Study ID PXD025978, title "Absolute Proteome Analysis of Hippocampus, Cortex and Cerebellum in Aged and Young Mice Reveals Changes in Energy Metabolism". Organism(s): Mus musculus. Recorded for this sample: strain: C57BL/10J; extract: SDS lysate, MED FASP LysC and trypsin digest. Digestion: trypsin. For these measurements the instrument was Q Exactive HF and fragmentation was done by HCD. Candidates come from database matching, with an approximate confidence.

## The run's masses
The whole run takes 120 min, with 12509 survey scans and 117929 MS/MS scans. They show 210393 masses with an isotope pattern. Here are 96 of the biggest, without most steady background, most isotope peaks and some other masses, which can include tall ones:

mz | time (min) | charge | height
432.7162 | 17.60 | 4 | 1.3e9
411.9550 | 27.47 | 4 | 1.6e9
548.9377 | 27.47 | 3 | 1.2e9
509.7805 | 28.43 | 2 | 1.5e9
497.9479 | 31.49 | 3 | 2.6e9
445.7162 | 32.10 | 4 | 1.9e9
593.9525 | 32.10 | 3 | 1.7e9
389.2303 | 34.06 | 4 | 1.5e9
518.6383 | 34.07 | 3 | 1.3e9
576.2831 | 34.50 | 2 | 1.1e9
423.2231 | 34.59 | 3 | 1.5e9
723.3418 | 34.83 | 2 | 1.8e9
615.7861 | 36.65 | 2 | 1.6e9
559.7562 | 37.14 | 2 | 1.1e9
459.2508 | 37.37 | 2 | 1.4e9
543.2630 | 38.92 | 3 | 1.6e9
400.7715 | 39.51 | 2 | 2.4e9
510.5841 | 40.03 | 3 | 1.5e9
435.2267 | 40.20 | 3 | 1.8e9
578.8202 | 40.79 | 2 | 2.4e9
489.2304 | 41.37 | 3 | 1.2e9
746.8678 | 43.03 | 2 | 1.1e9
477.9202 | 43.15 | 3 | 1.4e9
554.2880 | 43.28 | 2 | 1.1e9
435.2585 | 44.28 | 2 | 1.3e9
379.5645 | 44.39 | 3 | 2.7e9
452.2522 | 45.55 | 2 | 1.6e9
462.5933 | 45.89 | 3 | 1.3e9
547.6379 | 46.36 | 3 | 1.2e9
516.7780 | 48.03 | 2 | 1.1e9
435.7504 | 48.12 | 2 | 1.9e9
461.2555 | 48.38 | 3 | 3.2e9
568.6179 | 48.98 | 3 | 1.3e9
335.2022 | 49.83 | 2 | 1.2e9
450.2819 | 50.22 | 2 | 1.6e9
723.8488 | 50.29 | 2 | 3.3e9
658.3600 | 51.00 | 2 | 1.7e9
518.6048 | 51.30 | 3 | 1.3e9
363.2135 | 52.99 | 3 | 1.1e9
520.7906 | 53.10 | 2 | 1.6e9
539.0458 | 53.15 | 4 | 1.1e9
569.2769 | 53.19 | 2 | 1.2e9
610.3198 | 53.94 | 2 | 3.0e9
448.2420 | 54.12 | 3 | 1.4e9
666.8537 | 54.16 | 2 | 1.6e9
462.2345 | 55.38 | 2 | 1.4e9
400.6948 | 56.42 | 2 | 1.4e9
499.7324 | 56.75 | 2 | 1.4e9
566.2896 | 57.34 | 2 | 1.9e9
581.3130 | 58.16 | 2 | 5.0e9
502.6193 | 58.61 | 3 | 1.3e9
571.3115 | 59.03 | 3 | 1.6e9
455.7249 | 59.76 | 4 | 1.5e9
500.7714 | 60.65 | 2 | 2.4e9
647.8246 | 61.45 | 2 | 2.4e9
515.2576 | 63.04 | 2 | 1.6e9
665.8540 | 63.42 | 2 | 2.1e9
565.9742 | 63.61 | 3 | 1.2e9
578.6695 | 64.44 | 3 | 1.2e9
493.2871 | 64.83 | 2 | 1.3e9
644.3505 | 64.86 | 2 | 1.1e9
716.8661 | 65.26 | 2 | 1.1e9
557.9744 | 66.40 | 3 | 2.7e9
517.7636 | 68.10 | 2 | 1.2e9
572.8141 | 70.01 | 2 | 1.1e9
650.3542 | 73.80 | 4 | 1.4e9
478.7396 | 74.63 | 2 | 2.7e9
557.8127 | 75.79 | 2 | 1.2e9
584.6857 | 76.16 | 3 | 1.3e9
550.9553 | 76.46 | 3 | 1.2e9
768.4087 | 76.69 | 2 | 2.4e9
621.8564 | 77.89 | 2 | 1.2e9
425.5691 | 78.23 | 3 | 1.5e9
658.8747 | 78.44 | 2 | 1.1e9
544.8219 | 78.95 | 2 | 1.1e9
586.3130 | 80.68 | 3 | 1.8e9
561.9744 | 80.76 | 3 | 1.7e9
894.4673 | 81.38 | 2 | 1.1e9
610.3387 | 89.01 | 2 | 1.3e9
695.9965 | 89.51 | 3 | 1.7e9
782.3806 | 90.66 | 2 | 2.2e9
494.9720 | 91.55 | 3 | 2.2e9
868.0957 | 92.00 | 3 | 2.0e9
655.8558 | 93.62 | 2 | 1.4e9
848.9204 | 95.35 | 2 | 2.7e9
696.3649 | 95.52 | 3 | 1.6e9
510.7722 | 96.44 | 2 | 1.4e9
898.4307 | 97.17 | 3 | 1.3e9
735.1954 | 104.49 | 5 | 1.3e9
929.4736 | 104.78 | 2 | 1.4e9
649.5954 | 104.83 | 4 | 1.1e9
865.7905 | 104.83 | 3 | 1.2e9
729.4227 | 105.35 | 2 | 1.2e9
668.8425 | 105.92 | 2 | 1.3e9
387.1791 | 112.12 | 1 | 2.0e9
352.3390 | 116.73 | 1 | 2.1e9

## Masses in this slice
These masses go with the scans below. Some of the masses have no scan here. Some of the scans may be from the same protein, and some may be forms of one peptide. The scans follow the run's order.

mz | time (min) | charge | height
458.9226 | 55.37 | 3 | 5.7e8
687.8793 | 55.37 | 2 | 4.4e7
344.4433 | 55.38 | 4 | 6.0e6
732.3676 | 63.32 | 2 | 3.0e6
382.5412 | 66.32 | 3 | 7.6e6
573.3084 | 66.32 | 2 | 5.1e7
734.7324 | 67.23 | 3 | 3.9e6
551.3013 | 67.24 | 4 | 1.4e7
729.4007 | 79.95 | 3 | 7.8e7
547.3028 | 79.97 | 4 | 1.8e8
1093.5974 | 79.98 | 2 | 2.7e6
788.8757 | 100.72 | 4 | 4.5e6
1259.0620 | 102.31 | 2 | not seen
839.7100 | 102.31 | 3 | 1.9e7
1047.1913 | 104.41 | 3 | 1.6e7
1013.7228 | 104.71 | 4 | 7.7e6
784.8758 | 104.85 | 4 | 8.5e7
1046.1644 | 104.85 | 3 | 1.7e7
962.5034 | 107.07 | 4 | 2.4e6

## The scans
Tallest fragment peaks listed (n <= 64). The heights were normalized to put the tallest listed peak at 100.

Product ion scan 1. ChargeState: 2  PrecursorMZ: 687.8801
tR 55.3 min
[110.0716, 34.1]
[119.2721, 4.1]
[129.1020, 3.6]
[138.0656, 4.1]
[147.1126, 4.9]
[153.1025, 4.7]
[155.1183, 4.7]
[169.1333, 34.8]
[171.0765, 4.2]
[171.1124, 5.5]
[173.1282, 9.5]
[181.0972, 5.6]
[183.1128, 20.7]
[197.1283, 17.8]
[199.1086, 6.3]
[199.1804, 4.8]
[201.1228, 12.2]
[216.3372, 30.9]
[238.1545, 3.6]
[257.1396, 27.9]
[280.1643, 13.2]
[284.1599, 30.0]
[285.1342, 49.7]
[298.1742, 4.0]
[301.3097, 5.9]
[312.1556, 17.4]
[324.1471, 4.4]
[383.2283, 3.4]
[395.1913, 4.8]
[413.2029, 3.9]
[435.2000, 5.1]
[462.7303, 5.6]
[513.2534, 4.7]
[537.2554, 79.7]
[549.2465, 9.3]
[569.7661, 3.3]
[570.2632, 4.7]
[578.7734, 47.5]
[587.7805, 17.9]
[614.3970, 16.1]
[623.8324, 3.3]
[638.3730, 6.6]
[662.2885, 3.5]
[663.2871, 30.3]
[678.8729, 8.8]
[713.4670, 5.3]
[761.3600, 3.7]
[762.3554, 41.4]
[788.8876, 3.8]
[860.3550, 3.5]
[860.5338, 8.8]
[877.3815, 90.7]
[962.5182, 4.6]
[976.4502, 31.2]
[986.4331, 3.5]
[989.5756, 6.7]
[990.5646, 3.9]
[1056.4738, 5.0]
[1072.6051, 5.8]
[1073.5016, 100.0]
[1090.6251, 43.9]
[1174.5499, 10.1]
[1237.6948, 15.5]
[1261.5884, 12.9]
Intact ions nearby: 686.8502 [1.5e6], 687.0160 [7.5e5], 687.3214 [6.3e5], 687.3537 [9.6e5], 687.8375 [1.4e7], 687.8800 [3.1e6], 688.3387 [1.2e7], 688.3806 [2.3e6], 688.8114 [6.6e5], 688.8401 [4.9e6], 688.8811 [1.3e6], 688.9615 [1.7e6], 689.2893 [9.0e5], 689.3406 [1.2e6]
Peaks accounted for:
285.1342,b2
1090.6251,y9
110.0716,imm. H
257.1396,a2
614.3970,y5
1237.6948,y10
860.5338,y7
678.8729,precursor-H2O^2
989.5756,y8
1072.6051,y9-H2O
713.4670,y6
147.1126,y1
761.3600,b6
129.1020,y1-H2O
662.2885,b5
Peptide call: HFTEFVPLRTK - very strong, 99%
Protein: V-type proton ATPase catalytic subunit A (Atp6v1a, P50516)

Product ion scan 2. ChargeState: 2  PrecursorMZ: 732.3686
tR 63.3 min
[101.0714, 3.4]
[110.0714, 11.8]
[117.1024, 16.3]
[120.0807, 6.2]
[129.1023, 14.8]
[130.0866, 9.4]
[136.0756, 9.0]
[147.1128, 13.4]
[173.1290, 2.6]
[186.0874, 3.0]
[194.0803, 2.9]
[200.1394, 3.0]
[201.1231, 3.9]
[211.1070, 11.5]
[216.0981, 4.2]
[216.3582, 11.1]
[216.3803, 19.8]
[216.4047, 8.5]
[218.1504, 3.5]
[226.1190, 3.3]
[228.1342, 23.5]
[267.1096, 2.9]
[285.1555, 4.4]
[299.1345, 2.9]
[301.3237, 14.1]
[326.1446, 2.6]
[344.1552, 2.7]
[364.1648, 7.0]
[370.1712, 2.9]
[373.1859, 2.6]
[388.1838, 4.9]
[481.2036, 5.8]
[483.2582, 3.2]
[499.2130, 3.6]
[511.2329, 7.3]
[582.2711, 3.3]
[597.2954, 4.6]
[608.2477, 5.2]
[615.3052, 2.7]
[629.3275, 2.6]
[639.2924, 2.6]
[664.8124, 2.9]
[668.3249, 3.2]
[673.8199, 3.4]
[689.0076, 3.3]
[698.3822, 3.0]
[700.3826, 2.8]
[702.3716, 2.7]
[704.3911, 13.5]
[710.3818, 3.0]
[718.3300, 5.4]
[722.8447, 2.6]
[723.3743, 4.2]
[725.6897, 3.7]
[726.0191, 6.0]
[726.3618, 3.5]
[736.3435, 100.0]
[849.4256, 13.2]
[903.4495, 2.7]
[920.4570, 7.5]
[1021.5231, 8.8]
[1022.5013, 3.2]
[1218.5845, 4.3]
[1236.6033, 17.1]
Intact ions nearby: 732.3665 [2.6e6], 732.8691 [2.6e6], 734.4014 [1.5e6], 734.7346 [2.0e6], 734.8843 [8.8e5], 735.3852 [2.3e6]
Peaks accounted for:
736.3435,y8
228.1342,b2
1236.6033,y14
129.1023,y1-H2O
147.1128,y1
849.4256,y9
211.1070,b2-NH3
130.0866,y1-NH3
920.4570,y10
511.2329,y5
364.1648,y4
120.0807,imm. F
597.2954,b7-H2O
285.1555,b3
1218.5845,y14-H2O
216.0981,GGT internal
101.0714,imm. Q
226.1190,PGA internal
582.2711,y6
186.0874,QG internal
200.1394,a2
710.3818,b8-H2O
344.1552,QGGT internal
615.3052,b7
373.1859,PGAF internal
639.2924,y7
Peptide call: VQGGTTAIPGAFGCGK - very strong, 99%
Protein: V-type proton ATPase catalytic subunit A (Atp6v1a, P50516)

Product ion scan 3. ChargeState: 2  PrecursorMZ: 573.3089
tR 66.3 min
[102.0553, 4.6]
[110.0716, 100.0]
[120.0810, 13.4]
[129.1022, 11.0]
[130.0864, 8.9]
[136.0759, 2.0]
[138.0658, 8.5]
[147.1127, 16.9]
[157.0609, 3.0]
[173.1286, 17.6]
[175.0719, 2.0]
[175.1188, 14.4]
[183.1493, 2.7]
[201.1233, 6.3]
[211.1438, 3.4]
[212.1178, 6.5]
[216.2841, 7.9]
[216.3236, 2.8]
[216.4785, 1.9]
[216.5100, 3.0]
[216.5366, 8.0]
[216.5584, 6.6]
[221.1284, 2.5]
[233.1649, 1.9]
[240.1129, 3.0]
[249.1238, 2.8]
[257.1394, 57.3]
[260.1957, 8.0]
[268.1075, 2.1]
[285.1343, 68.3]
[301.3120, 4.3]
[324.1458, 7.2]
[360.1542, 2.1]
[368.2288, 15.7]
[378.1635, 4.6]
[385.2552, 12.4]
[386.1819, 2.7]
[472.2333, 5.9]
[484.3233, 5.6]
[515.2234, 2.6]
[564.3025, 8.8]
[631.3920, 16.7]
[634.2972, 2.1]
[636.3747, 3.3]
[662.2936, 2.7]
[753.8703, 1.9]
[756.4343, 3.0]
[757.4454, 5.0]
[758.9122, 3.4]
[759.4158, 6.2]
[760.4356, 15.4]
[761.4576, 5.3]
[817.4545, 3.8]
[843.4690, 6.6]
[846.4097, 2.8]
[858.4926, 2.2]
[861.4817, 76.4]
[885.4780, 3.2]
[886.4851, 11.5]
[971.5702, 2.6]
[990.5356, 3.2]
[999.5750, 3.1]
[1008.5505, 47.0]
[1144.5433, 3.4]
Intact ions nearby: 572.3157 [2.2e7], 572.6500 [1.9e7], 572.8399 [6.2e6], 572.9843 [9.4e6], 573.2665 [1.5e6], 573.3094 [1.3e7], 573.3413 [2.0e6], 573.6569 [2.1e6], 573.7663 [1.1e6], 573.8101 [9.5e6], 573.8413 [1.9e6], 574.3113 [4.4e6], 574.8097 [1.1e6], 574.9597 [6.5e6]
Against scan 1, this peptide measures about 229.14 Da lighter. The peaks in common include that scan's b2 and b5. Moved by the same mass: scan 1's y5 to 385.2552 (y3 here), y6 to 484.3233 (y4 here), y7 to 631.3920 (y5 here), y8 to 760.4356 (y6 here), y9 to 861.4817 (y7 here).
Peaks accounted for:
110.0716,imm. H
861.4817,y7
285.1343,b2
257.1394,a2
1008.5505,y8
631.3920,y5
368.2288,y3-NH3
760.4356,y6
175.1188,y1
120.0810,imm. F
385.2552,y3
564.3025,precursor-H2O^2
843.4690,y7-H2O
484.3233,y4
102.0553,imm. E
378.1635,FTE internal
211.1438,PL internal
990.5356,y8-H2O
249.1238,FT internal
386.1819,b3
183.1493,PL-CO internal
662.2936,b5
515.2234,b4
221.1284,FT-CO internal
360.1542,FTE-H2O internal
634.2972,a5
Peptide call: HFTEFVPLR - very strong, 99%
Protein: V-type proton ATPase catalytic subunit A (Atp6v1a, P50516)

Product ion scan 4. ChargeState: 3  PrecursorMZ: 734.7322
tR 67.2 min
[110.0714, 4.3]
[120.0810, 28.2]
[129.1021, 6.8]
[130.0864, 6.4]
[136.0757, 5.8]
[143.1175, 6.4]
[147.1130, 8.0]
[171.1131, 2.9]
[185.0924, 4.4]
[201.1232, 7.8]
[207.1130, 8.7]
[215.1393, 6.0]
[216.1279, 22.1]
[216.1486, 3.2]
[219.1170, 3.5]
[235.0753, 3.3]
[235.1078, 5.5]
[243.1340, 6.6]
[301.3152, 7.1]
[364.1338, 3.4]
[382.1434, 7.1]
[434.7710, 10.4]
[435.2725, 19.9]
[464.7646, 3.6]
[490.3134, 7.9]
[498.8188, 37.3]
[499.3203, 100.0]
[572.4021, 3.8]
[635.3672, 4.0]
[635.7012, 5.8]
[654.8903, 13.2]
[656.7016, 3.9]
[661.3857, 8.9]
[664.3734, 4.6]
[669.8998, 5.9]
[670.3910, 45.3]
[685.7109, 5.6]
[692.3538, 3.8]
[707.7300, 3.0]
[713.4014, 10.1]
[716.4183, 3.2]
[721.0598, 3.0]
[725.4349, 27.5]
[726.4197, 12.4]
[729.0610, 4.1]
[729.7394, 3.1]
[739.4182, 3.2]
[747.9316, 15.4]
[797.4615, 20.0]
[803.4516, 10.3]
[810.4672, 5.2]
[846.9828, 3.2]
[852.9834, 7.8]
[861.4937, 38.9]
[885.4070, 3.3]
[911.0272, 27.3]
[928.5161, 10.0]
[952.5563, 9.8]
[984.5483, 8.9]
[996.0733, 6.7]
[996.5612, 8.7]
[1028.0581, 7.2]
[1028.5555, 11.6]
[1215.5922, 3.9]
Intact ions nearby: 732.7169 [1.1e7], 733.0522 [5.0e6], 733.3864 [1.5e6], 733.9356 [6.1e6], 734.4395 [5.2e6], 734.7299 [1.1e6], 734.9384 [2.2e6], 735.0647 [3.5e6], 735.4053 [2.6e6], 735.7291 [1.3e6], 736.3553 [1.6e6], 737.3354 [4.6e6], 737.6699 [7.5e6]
Peaks accounted for:
861.4937,y14^2
120.0810,imm. F
911.0272,y15^2
797.4615,y13^2
747.9316,y12^2
654.8903,y11^2
1028.5555,y17^2+i
713.4014,precursor-CH4SO^3
984.5483,y16^2
207.1130,a2
147.1130,y1
852.9834,y14-NH3^2
1028.0581,y17^2
382.1434,b3
129.1021,y1-H2O
130.0864,y1-NH3
685.7109,y17^3
235.1078,b2
729.0610,precursor-NH3^3
656.7016,y16^3
364.1338,b3-H2O
739.4182,y12-NH3^2
Peptide call: FSM[Oxidation]VQVWPVRQVRPVTEK - strong, 90%
Protein: V-type proton ATPase catalytic subunit A (Atp6v1a, P50516)

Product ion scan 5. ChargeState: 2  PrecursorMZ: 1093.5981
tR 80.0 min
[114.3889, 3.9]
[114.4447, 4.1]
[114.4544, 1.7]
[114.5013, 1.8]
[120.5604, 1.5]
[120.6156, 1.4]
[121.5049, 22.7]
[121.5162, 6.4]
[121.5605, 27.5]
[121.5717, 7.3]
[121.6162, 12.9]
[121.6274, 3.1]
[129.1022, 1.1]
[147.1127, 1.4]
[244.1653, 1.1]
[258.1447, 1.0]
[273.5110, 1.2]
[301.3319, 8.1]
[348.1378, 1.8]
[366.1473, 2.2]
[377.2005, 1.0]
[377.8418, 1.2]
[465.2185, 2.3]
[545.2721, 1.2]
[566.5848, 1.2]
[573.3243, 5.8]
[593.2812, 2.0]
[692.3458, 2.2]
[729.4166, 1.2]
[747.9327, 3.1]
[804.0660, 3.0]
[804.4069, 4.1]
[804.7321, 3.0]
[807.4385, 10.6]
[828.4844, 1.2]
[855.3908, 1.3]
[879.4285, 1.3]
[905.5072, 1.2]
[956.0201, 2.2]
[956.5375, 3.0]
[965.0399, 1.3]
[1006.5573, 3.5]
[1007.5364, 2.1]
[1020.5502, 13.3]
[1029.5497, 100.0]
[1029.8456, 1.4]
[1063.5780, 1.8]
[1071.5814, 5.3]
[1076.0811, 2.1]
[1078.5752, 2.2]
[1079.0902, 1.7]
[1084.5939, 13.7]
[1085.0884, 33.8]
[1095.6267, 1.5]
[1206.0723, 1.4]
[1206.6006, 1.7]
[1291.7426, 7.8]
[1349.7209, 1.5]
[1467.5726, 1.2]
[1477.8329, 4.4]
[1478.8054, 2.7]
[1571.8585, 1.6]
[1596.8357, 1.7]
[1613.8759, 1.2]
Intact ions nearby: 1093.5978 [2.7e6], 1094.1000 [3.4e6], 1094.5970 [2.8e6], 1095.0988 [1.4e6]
Compared with scan 4, this peptide measures about 15.99 Da lighter. Recurring here: scan 4's y1 and y12^2. Moved by the same mass: scan 4's b3 to 366.1473.
Peaks accounted for:
1085.0884,precursor-NH3^2
1084.5939,precursor-H2O^2
1020.5502,b17^2
807.4385,b13^2
1291.7426,y11-NH3
573.3243,y5
1477.8329,y12-NH3
747.9327,y12^2
956.5375,y8
465.2185,b4
956.0201,b16^2
692.3458,b6
366.1473,b3
593.2812,b5
348.1378,b3-H2O
1596.8357,b13-NH3
1095.6267,y9-NH3
147.1127,y1
828.4844,y7
1613.8759,b13
729.4166,y6
905.5072,b15^2
129.1022,y1-H2O
377.2005,y3
258.1447,y2-H2O
Peptide call: FSMVQVWPVRQVRPVTEK - very strong, 99%
Protein: V-type proton ATPase catalytic subunit A (Atp6v1a, P50516)

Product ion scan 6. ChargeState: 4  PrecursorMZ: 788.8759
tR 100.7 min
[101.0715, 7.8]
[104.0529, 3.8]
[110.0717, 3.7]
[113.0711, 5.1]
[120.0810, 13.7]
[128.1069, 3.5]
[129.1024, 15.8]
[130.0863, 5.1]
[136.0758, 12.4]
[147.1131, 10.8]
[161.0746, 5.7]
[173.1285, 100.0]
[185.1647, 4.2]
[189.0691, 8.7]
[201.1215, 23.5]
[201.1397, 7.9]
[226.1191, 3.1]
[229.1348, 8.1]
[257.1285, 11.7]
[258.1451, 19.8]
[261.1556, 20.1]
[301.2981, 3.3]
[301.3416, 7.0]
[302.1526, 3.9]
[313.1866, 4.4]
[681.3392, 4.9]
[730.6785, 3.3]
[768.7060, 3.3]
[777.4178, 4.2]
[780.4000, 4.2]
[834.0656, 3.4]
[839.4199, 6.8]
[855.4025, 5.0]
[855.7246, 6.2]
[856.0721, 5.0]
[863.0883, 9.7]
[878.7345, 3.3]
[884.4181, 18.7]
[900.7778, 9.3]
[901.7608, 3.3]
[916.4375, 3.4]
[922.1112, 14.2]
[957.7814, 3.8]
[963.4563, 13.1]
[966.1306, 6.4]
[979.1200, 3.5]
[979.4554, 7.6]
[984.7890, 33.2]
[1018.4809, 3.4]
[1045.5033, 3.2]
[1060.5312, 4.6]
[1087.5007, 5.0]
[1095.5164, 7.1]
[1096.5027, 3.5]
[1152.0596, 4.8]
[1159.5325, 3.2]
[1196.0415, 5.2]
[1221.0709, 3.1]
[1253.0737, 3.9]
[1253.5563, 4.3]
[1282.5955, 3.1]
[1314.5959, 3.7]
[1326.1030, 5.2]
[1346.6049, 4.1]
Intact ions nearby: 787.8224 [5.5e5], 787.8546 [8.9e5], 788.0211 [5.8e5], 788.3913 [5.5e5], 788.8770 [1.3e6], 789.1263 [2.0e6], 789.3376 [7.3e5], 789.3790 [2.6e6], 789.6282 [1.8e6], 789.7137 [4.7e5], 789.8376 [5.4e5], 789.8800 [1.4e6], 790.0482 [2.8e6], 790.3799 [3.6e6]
Peaks accounted for:
173.1285,a2
984.7890,y26^3
201.1215,b2
261.1556,y2
258.1451,b3
884.4181,y23^3
129.1024,y1-H2O
922.1112,y24^3
120.0810,imm. F
963.4563,b9
136.0758,imm. Y
147.1131,y1
189.0691,GM internal
101.0715,imm. Q
1095.5164,y19^2
839.4199,y15^2
161.0746,GM-CO internal
1326.1030,y23^2
130.0863,y1-NH3
855.4025,y22^3
1152.0596,y20^2
302.1526,GML internal
104.0529,imm. M
730.6785,y19^3
1282.5955,y22^2
Peptide call: TVGMLSNM[Oxidation]ISFYDMARRAVETTAQSDNK - strong, 85%
Protein: V-type proton ATPase catalytic subunit A (Atp6v1a, P50516)

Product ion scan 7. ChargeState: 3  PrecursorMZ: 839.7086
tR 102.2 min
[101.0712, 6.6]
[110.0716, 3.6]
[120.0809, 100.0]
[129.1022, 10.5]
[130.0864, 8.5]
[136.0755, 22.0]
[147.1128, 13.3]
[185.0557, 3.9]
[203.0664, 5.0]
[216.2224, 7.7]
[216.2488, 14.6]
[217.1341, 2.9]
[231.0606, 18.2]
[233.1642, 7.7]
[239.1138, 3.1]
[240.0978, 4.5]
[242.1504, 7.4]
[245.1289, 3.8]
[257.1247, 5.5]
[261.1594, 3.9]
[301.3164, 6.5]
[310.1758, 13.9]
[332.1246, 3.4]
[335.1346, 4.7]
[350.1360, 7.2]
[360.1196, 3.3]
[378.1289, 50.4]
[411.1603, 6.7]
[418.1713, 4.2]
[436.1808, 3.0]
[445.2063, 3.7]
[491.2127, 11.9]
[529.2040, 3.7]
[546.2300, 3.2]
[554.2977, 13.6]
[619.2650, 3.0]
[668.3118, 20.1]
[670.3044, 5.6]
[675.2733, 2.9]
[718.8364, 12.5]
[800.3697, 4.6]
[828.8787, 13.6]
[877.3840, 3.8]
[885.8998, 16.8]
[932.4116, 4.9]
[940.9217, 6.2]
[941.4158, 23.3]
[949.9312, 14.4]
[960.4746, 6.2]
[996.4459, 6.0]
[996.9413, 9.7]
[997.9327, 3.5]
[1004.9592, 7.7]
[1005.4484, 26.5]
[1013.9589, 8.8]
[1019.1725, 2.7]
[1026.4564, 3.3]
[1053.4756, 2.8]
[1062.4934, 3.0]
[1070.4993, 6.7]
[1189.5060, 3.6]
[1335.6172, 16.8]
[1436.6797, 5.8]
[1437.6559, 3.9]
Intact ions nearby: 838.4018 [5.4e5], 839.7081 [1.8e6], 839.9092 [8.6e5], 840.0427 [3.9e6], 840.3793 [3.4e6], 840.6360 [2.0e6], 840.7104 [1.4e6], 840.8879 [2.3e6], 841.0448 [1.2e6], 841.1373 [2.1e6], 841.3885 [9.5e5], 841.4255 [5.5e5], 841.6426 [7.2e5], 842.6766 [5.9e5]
Peaks accounted for:
120.0809,imm. F
378.1289,b3
1005.4484,y16-NH3^2
941.4158,y15-NH3^2
136.0755,imm. Y
668.3118,y10^2
231.0606,b2
885.8998,y14^2
1335.6172,y10
949.9312,y15^2
310.1758,y2
554.2977,y4
828.8787,y13^2
147.1128,y1
718.8364,y11^2
491.2127,b4
129.1022,y1-H2O
1013.9589,y16^2
130.0864,y1-NH3
1004.9592,y16-H2O^2
233.1642,FL-CO internal
242.1504,LQ internal
350.1360,a3
1070.4993,y17^2
101.0712,imm. Q
940.9217,y15-H2O^2
960.4746,y7
257.1247,QQ internal
203.0664,a2
335.1346,NGY internal
800.3697,y12^2
261.1594,FL internal
877.3840,y14-NH3^2
245.1289,PF internal
360.1196,b3-H2O
436.1808,NGYT internal
217.1341,PF-CO internal
Peptide call: DDFLQQNGYTPYDRFCPFYK - very strong, 99%
Protein: V-type proton ATPase catalytic subunit A (Atp6v1a, P50516)

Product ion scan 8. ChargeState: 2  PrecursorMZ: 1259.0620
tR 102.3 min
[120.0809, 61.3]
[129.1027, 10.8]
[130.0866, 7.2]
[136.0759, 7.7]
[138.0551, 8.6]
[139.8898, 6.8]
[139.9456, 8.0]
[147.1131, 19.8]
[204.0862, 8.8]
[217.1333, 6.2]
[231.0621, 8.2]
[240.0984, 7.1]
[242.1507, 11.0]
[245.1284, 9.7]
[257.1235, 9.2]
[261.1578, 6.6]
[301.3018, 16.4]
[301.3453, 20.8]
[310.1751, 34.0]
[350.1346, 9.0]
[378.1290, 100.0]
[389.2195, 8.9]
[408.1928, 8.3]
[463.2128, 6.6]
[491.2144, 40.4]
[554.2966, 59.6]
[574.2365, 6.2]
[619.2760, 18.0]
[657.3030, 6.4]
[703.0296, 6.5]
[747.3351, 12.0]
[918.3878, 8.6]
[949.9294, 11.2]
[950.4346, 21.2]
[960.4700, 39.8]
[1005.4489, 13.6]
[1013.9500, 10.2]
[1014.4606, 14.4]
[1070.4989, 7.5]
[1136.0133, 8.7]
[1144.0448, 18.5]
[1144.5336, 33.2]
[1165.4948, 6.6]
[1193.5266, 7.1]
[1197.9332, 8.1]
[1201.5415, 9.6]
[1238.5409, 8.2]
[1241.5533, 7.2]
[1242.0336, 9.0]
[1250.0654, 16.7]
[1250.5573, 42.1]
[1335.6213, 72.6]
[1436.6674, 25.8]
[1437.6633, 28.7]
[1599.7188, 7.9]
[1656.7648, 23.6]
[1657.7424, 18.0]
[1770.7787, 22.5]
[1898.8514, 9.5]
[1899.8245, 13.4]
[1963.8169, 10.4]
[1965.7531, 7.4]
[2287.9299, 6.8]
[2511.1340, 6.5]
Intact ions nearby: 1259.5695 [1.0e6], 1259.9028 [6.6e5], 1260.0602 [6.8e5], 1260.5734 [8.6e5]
The same neutral mass as scan 7, in a different charge state and at about the same time. Shared peaks include scan 7's y1, y2, y4, y7, y10, y15^2, y16^2 and y17^2.
Peaks accounted for:
378.1290,b3
1335.6213,y10
120.0809,imm. F
554.2966,y4
1250.5573,precursor-NH3^2
491.2144,b4
960.4700,y7
310.1751,y2
1437.6633,y11+i
1436.6674,y11
1656.7648,y13
1770.7787,y14
950.4346,y15^2+i
147.1131,y1
1144.0448,y18^2
619.2760,b5
1250.0654,precursor-H2O^2
1014.4606,y16^2+i
1005.4489,y16-NH3^2
747.3351,b6
949.9294,y15^2
242.1507,LQ internal
129.1027,y1-H2O
1963.8169,b16
1013.9500,y16^2
245.1284,PF internal
1201.5415,y19^2
1898.8514,y15
257.1235,QQ internal
350.1346,a3
389.2195,FLQ internal
918.3878,b8
408.1928,PFY internal
231.0621,b2
1599.7188,y12
136.0759,imm. Y
1070.4989,y17^2
130.0866,y1-NH3
1165.4948,b10-NH3
261.1578,FL internal
657.3030,y5
217.1333,PF-CO internal
Peptide call: DDFLQQNGYTPYDRFCPFYK - very strong, 99%
Protein: V-type proton ATPase catalytic subunit A (Atp6v1a, P50516)

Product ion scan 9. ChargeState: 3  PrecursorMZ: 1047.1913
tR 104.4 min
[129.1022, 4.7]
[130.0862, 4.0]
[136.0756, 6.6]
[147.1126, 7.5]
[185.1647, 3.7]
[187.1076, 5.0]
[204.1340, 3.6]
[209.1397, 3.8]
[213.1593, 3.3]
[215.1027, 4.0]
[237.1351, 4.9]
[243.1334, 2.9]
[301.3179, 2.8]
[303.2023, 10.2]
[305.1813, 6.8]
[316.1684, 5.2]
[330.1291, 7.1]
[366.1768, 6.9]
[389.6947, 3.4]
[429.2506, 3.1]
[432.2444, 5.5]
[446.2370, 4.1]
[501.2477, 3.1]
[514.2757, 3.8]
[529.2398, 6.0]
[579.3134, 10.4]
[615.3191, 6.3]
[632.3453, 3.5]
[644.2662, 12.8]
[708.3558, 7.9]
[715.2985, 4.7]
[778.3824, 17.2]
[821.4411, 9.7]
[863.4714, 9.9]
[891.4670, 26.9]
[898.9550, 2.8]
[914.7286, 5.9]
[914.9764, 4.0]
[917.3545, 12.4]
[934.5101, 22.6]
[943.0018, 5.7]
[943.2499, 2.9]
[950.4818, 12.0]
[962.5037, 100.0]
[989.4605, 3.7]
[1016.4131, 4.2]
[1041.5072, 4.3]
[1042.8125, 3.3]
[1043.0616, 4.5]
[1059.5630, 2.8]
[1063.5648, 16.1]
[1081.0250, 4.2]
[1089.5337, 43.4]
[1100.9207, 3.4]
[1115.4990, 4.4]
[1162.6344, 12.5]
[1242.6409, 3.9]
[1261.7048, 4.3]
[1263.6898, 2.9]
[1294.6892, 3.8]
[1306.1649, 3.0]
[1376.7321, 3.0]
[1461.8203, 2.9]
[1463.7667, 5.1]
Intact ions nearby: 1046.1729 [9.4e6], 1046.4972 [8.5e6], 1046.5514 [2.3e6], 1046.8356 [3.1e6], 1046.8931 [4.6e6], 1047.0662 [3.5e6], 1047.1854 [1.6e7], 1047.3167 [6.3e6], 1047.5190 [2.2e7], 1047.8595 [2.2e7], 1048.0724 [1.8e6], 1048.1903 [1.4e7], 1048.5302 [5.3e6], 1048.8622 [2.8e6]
Peaks accounted for:
962.5037,b9
1089.5337,y20^2
891.4670,b8
934.5101,a9
778.3824,b7
1063.5648,y9
644.2662,PPGNYD internal
1162.6344,y10
950.4818,y8
579.3134,y5
303.2023,y3
863.4714,a8
821.4411,y7
708.3558,y6
147.1126,y1
366.1768,PPGN internal
136.0756,imm. Y
615.3191,b6
529.2398,PPGNY internal
432.2444,y4
1463.7667,y13
187.1076,SV internal
129.1022,y1-H2O
1261.7048,y11
1041.5072,precursor-NH3^3
1081.0250,y20-NH3^2
446.2370,b8^2
215.1027,DV internal
130.0862,y1-NH3
514.2757,b5
989.4605,b19^2
185.1647,VL-CO internal
389.6947,b7^2
213.1593,VL internal
1376.7321,y12
243.1334,LE internal
1059.5630,b10
Peptide call: NRGSVTYIAPPGNYDASDVVLELEFEGVK - very strong, 99%
Protein: V-type proton ATPase catalytic subunit A (Atp6v1a, P50516)

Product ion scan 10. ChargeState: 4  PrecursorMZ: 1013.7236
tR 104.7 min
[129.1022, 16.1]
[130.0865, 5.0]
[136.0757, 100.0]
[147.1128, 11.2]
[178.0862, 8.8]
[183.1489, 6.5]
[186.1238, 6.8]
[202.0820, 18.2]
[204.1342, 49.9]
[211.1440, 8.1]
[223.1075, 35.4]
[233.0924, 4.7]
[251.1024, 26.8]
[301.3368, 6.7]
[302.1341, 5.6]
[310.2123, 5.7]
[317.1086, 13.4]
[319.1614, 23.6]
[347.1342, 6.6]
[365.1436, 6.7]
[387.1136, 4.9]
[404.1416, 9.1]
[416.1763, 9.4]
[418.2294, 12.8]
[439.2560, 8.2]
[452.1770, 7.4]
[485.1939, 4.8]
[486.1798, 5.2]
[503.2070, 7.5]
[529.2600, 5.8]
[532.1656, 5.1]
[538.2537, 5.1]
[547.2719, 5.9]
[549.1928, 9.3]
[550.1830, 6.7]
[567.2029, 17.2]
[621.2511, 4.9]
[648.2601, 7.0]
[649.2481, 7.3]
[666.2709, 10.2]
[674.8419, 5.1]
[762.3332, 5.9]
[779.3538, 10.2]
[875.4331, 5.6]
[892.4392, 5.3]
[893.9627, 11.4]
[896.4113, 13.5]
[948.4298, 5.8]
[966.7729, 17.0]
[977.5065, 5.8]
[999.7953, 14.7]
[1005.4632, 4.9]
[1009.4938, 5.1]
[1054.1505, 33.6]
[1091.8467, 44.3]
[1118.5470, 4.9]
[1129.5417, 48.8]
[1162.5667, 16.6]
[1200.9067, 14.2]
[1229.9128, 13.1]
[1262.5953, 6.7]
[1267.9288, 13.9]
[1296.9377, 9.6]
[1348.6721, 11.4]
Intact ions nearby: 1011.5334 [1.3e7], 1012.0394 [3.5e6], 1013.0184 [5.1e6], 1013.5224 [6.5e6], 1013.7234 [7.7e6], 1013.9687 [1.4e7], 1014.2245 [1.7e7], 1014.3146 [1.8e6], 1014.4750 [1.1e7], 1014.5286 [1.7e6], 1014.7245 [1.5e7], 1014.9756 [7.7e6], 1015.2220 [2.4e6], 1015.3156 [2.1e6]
Peaks accounted for:
136.0757,imm. Y
204.1342,y2
1129.5417,y30^3
1091.8467,b29^3
223.1075,a2
1054.1505,b28^3
251.1024,b2
319.1614,y3
202.0820,SN internal
567.2029,b5
966.7729,y26^3
1162.5667,y31^3
129.1022,y1-H2O
999.7953,y27^3
1200.9067,y32^3
1267.9288,y34^3
317.1086,NSD internal
1229.9128,y33^3
418.2294,y4
147.1128,y1
779.3538,b7
666.2709,b6
1296.9377,y35^3
416.1763,NSDV internal
549.1928,b5-H2O
404.1416,SNSD internal
452.1770,b4
649.2481,b6-NH3
648.2601,b6-H2O
186.1238,y2-H2O
365.1436,b3
550.1830,b5-NH3
347.1342,b3-H2O
547.2719,y5
762.3332,b7-NH3
529.2600,y5-H2O
302.1341,y3-NH3
892.4392,b8
130.0865,y1-NH3
1118.5470,y10
233.0924,b2-H2O
Peptide call: YSNSDVIIYVGCGERGNEMSEVLRDFPELTMEVDGK - very strong, 99%
Protein: V-type proton ATPase catalytic subunit A (Atp6v1a, P50516)

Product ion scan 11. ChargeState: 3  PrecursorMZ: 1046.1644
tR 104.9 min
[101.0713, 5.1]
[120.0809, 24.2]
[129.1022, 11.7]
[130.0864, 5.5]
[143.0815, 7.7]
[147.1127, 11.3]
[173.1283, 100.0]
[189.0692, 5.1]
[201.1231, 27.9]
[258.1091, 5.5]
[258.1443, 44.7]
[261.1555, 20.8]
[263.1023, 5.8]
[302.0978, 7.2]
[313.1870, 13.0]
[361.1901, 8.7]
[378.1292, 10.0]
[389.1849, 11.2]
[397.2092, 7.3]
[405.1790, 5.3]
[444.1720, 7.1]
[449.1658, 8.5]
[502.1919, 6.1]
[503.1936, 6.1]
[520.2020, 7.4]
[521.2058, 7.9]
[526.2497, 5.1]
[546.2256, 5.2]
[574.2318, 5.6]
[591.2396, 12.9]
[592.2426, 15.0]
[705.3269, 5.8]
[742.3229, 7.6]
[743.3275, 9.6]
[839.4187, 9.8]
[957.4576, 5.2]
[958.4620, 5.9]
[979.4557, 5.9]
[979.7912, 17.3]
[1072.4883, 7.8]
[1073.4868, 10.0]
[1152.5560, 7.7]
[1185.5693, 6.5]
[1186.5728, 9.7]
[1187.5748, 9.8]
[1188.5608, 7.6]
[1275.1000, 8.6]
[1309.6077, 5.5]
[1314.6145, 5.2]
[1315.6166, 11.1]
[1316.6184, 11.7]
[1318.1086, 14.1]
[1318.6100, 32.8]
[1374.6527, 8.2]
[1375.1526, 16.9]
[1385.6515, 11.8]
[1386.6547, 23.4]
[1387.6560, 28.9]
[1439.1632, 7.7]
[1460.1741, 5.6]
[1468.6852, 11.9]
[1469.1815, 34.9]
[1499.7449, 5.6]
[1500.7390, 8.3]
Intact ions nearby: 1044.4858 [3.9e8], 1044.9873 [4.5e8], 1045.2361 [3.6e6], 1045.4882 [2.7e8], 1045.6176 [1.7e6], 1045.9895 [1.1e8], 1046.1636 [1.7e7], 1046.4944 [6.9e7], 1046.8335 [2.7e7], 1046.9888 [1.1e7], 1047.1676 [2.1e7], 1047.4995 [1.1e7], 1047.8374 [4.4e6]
Relative to scan 6, the neutral mass is about 16.00 Da lighter. Shared peaks include scan 6's b2, b3, y1, y2 and y15^2. Shifted by that mass, divided by the ion's charge: scan 6's y23^2 to 1318.1086, y26^3 to 979.4557.
Peaks accounted for:
173.1283,a2
258.1443,b3
1469.1815,y26^2+i
1318.6100,y23^2+i
201.1231,b2
120.0809,imm. F
261.1555,y2
979.7912,y26^3+i
1375.1526,y24^2+i
1318.1086,y23^2
1468.6852,y26^2
129.1022,y1-H2O
147.1127,y1
389.1849,b4
1187.5748,b21^2
839.4187,y15^2
361.1901,a4
1374.6527,y24^2
979.4557,y26^3
1460.1741,y26-NH3^2
130.0864,y1-NH3
1309.6077,y23-NH3^2
101.0713,imm. Q
Peptide call: TVGMLSNMISFYDMARRAVETTAQSDNK - strong, 90%
Protein: V-type proton ATPase catalytic subunit A (Atp6v1a, P50516)

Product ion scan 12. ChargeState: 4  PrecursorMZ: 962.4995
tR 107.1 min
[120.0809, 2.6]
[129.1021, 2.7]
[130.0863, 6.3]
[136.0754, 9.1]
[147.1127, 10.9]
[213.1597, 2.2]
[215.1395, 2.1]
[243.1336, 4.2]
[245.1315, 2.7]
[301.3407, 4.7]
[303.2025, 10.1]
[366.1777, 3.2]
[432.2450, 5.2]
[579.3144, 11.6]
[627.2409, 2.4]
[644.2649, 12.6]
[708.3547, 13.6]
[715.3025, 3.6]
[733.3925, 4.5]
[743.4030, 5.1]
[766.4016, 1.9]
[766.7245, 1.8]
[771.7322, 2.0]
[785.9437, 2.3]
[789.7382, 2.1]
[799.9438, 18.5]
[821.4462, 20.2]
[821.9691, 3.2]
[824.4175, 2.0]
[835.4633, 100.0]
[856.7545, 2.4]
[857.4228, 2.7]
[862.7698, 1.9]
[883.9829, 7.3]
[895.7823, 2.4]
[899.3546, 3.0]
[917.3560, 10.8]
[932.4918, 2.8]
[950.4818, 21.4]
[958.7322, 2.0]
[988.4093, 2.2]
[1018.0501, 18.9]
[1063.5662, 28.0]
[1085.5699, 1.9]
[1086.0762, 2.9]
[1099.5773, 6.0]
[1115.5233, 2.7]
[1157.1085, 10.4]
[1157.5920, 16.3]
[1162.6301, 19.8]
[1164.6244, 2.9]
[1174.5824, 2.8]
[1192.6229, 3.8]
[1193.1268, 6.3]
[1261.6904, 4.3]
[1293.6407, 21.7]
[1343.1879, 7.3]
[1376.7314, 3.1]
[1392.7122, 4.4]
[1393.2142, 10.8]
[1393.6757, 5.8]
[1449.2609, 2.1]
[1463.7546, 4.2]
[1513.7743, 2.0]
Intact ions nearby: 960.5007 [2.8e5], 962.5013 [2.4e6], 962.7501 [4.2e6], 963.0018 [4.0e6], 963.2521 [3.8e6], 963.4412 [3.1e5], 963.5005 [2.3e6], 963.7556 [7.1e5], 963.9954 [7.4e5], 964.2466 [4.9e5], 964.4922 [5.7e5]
Compared with scan 9, the neutral mass is about 707.42 Da heavier. The peaks in common include that scan's y6, y7, y8, y9, y10, y11, y12 and y13. Moved by the same mass, divided by the ion's charge: that scan's b7^2 to 743.4030 (b13^2 here), b8^2 to 799.9438 (b14^2 here), b19^2 to 1343.1879 (b25^2 here).
Peaks accounted for:
835.4633,b15^2
1063.5662,y9
1293.6407,b24^2
950.4818,y8
821.4462,y7
1162.6301,y10
1018.0501,b19^2
799.9438,b14^2
708.3547,y6
644.2649,PPGNYD internal
579.3144,y5
147.1127,y1
1393.2142,b26^2+i
303.2025,y3
136.0754,imm. Y
1343.1879,b25^2
883.9829,b16^2
1193.1268,b22^2+i
130.0863,y1-NH3
1099.5773,b20^2
432.2450,y4
743.4030,b13^2
733.3925,b20^3
1392.7122,b26^2
1261.6904,y11
243.1336,LE internal
1463.7546,y13
1192.6229,b22^2
366.1777,PPGN internal
1376.7314,y12
245.1315,b2
129.1021,y1-H2O
120.0809,imm. F
895.7823,b25^3
213.1597,VL internal
1449.2609,b27^2
215.1395,LE-CO internal
1513.7743,b28^2
824.4175,b23^3
771.7322,b21^3
862.7698,b24^3
Peptide call: IMLPPRNRGSVTYIAPPGNYDASDVVLELEFEGVK - very strong, 99%
Protein: V-type proton ATPase catalytic subunit A (Atp6v1a, P50516)

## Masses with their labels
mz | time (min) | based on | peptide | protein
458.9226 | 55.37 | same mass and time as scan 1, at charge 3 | HFTEFVPLRTK | Atp6v1a
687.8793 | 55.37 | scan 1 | HFTEFVPLRTK | Atp6v1a
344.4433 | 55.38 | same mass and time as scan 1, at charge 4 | HFTEFVPLRTK | Atp6v1a
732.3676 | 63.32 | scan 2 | VQGGTTAIPGAFGCGK | Atp6v1a
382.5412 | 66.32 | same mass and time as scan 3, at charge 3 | HFTEFVPLR | Atp6v1a
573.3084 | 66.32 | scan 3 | HFTEFVPLR | Atp6v1a
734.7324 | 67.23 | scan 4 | FSM[Oxidation]VQVWPVRQVRPVTEK | Atp6v1a
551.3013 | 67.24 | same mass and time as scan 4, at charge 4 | FSM[Oxidation]VQVWPVRQVRPVTEK | Atp6v1a
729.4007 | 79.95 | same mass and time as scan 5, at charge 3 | FSMVQVWPVRQVRPVTEK | Atp6v1a
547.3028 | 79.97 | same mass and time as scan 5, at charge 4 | FSMVQVWPVRQVRPVTEK | Atp6v1a
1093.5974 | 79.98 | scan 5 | FSMVQVWPVRQVRPVTEK | Atp6v1a
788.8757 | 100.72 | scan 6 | TVGMLSNM[Oxidation]ISFYDMARRAVETTAQSDNK | Atp6v1a
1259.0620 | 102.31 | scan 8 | DDFLQQNGYTPYDRFCPFYK | Atp6v1a
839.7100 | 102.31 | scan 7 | DDFLQQNGYTPYDRFCPFYK | Atp6v1a
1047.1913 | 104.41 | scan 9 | NRGSVTYIAPPGNYDASDVVLELEFEGVK | Atp6v1a
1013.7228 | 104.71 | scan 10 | YSNSDVIIYVGCGERGNEMSEVLRDFPELTMEVDGK | Atp6v1a
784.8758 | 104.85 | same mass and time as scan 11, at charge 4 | TVGMLSNMISFYDMARRAVETTAQSDNK | Atp6v1a
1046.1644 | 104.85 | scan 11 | TVGMLSNMISFYDMARRAVETTAQSDNK | Atp6v1a
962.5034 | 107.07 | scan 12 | IMLPPRNRGSVTYIAPPGNYDASDVVLELEFEGVK | Atp6v1a

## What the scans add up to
- Scans 1, 2, 3, 4, 5, 6, 7, 8, 9, 10, 11 and 12: 9 peptides of V-type proton ATPase catalytic subunit A (Atp6v1a, P50516). These scans cover residues 166-200, 203-220, 241-256, 266-301, 468-478 and 517-564 of its 617 residues.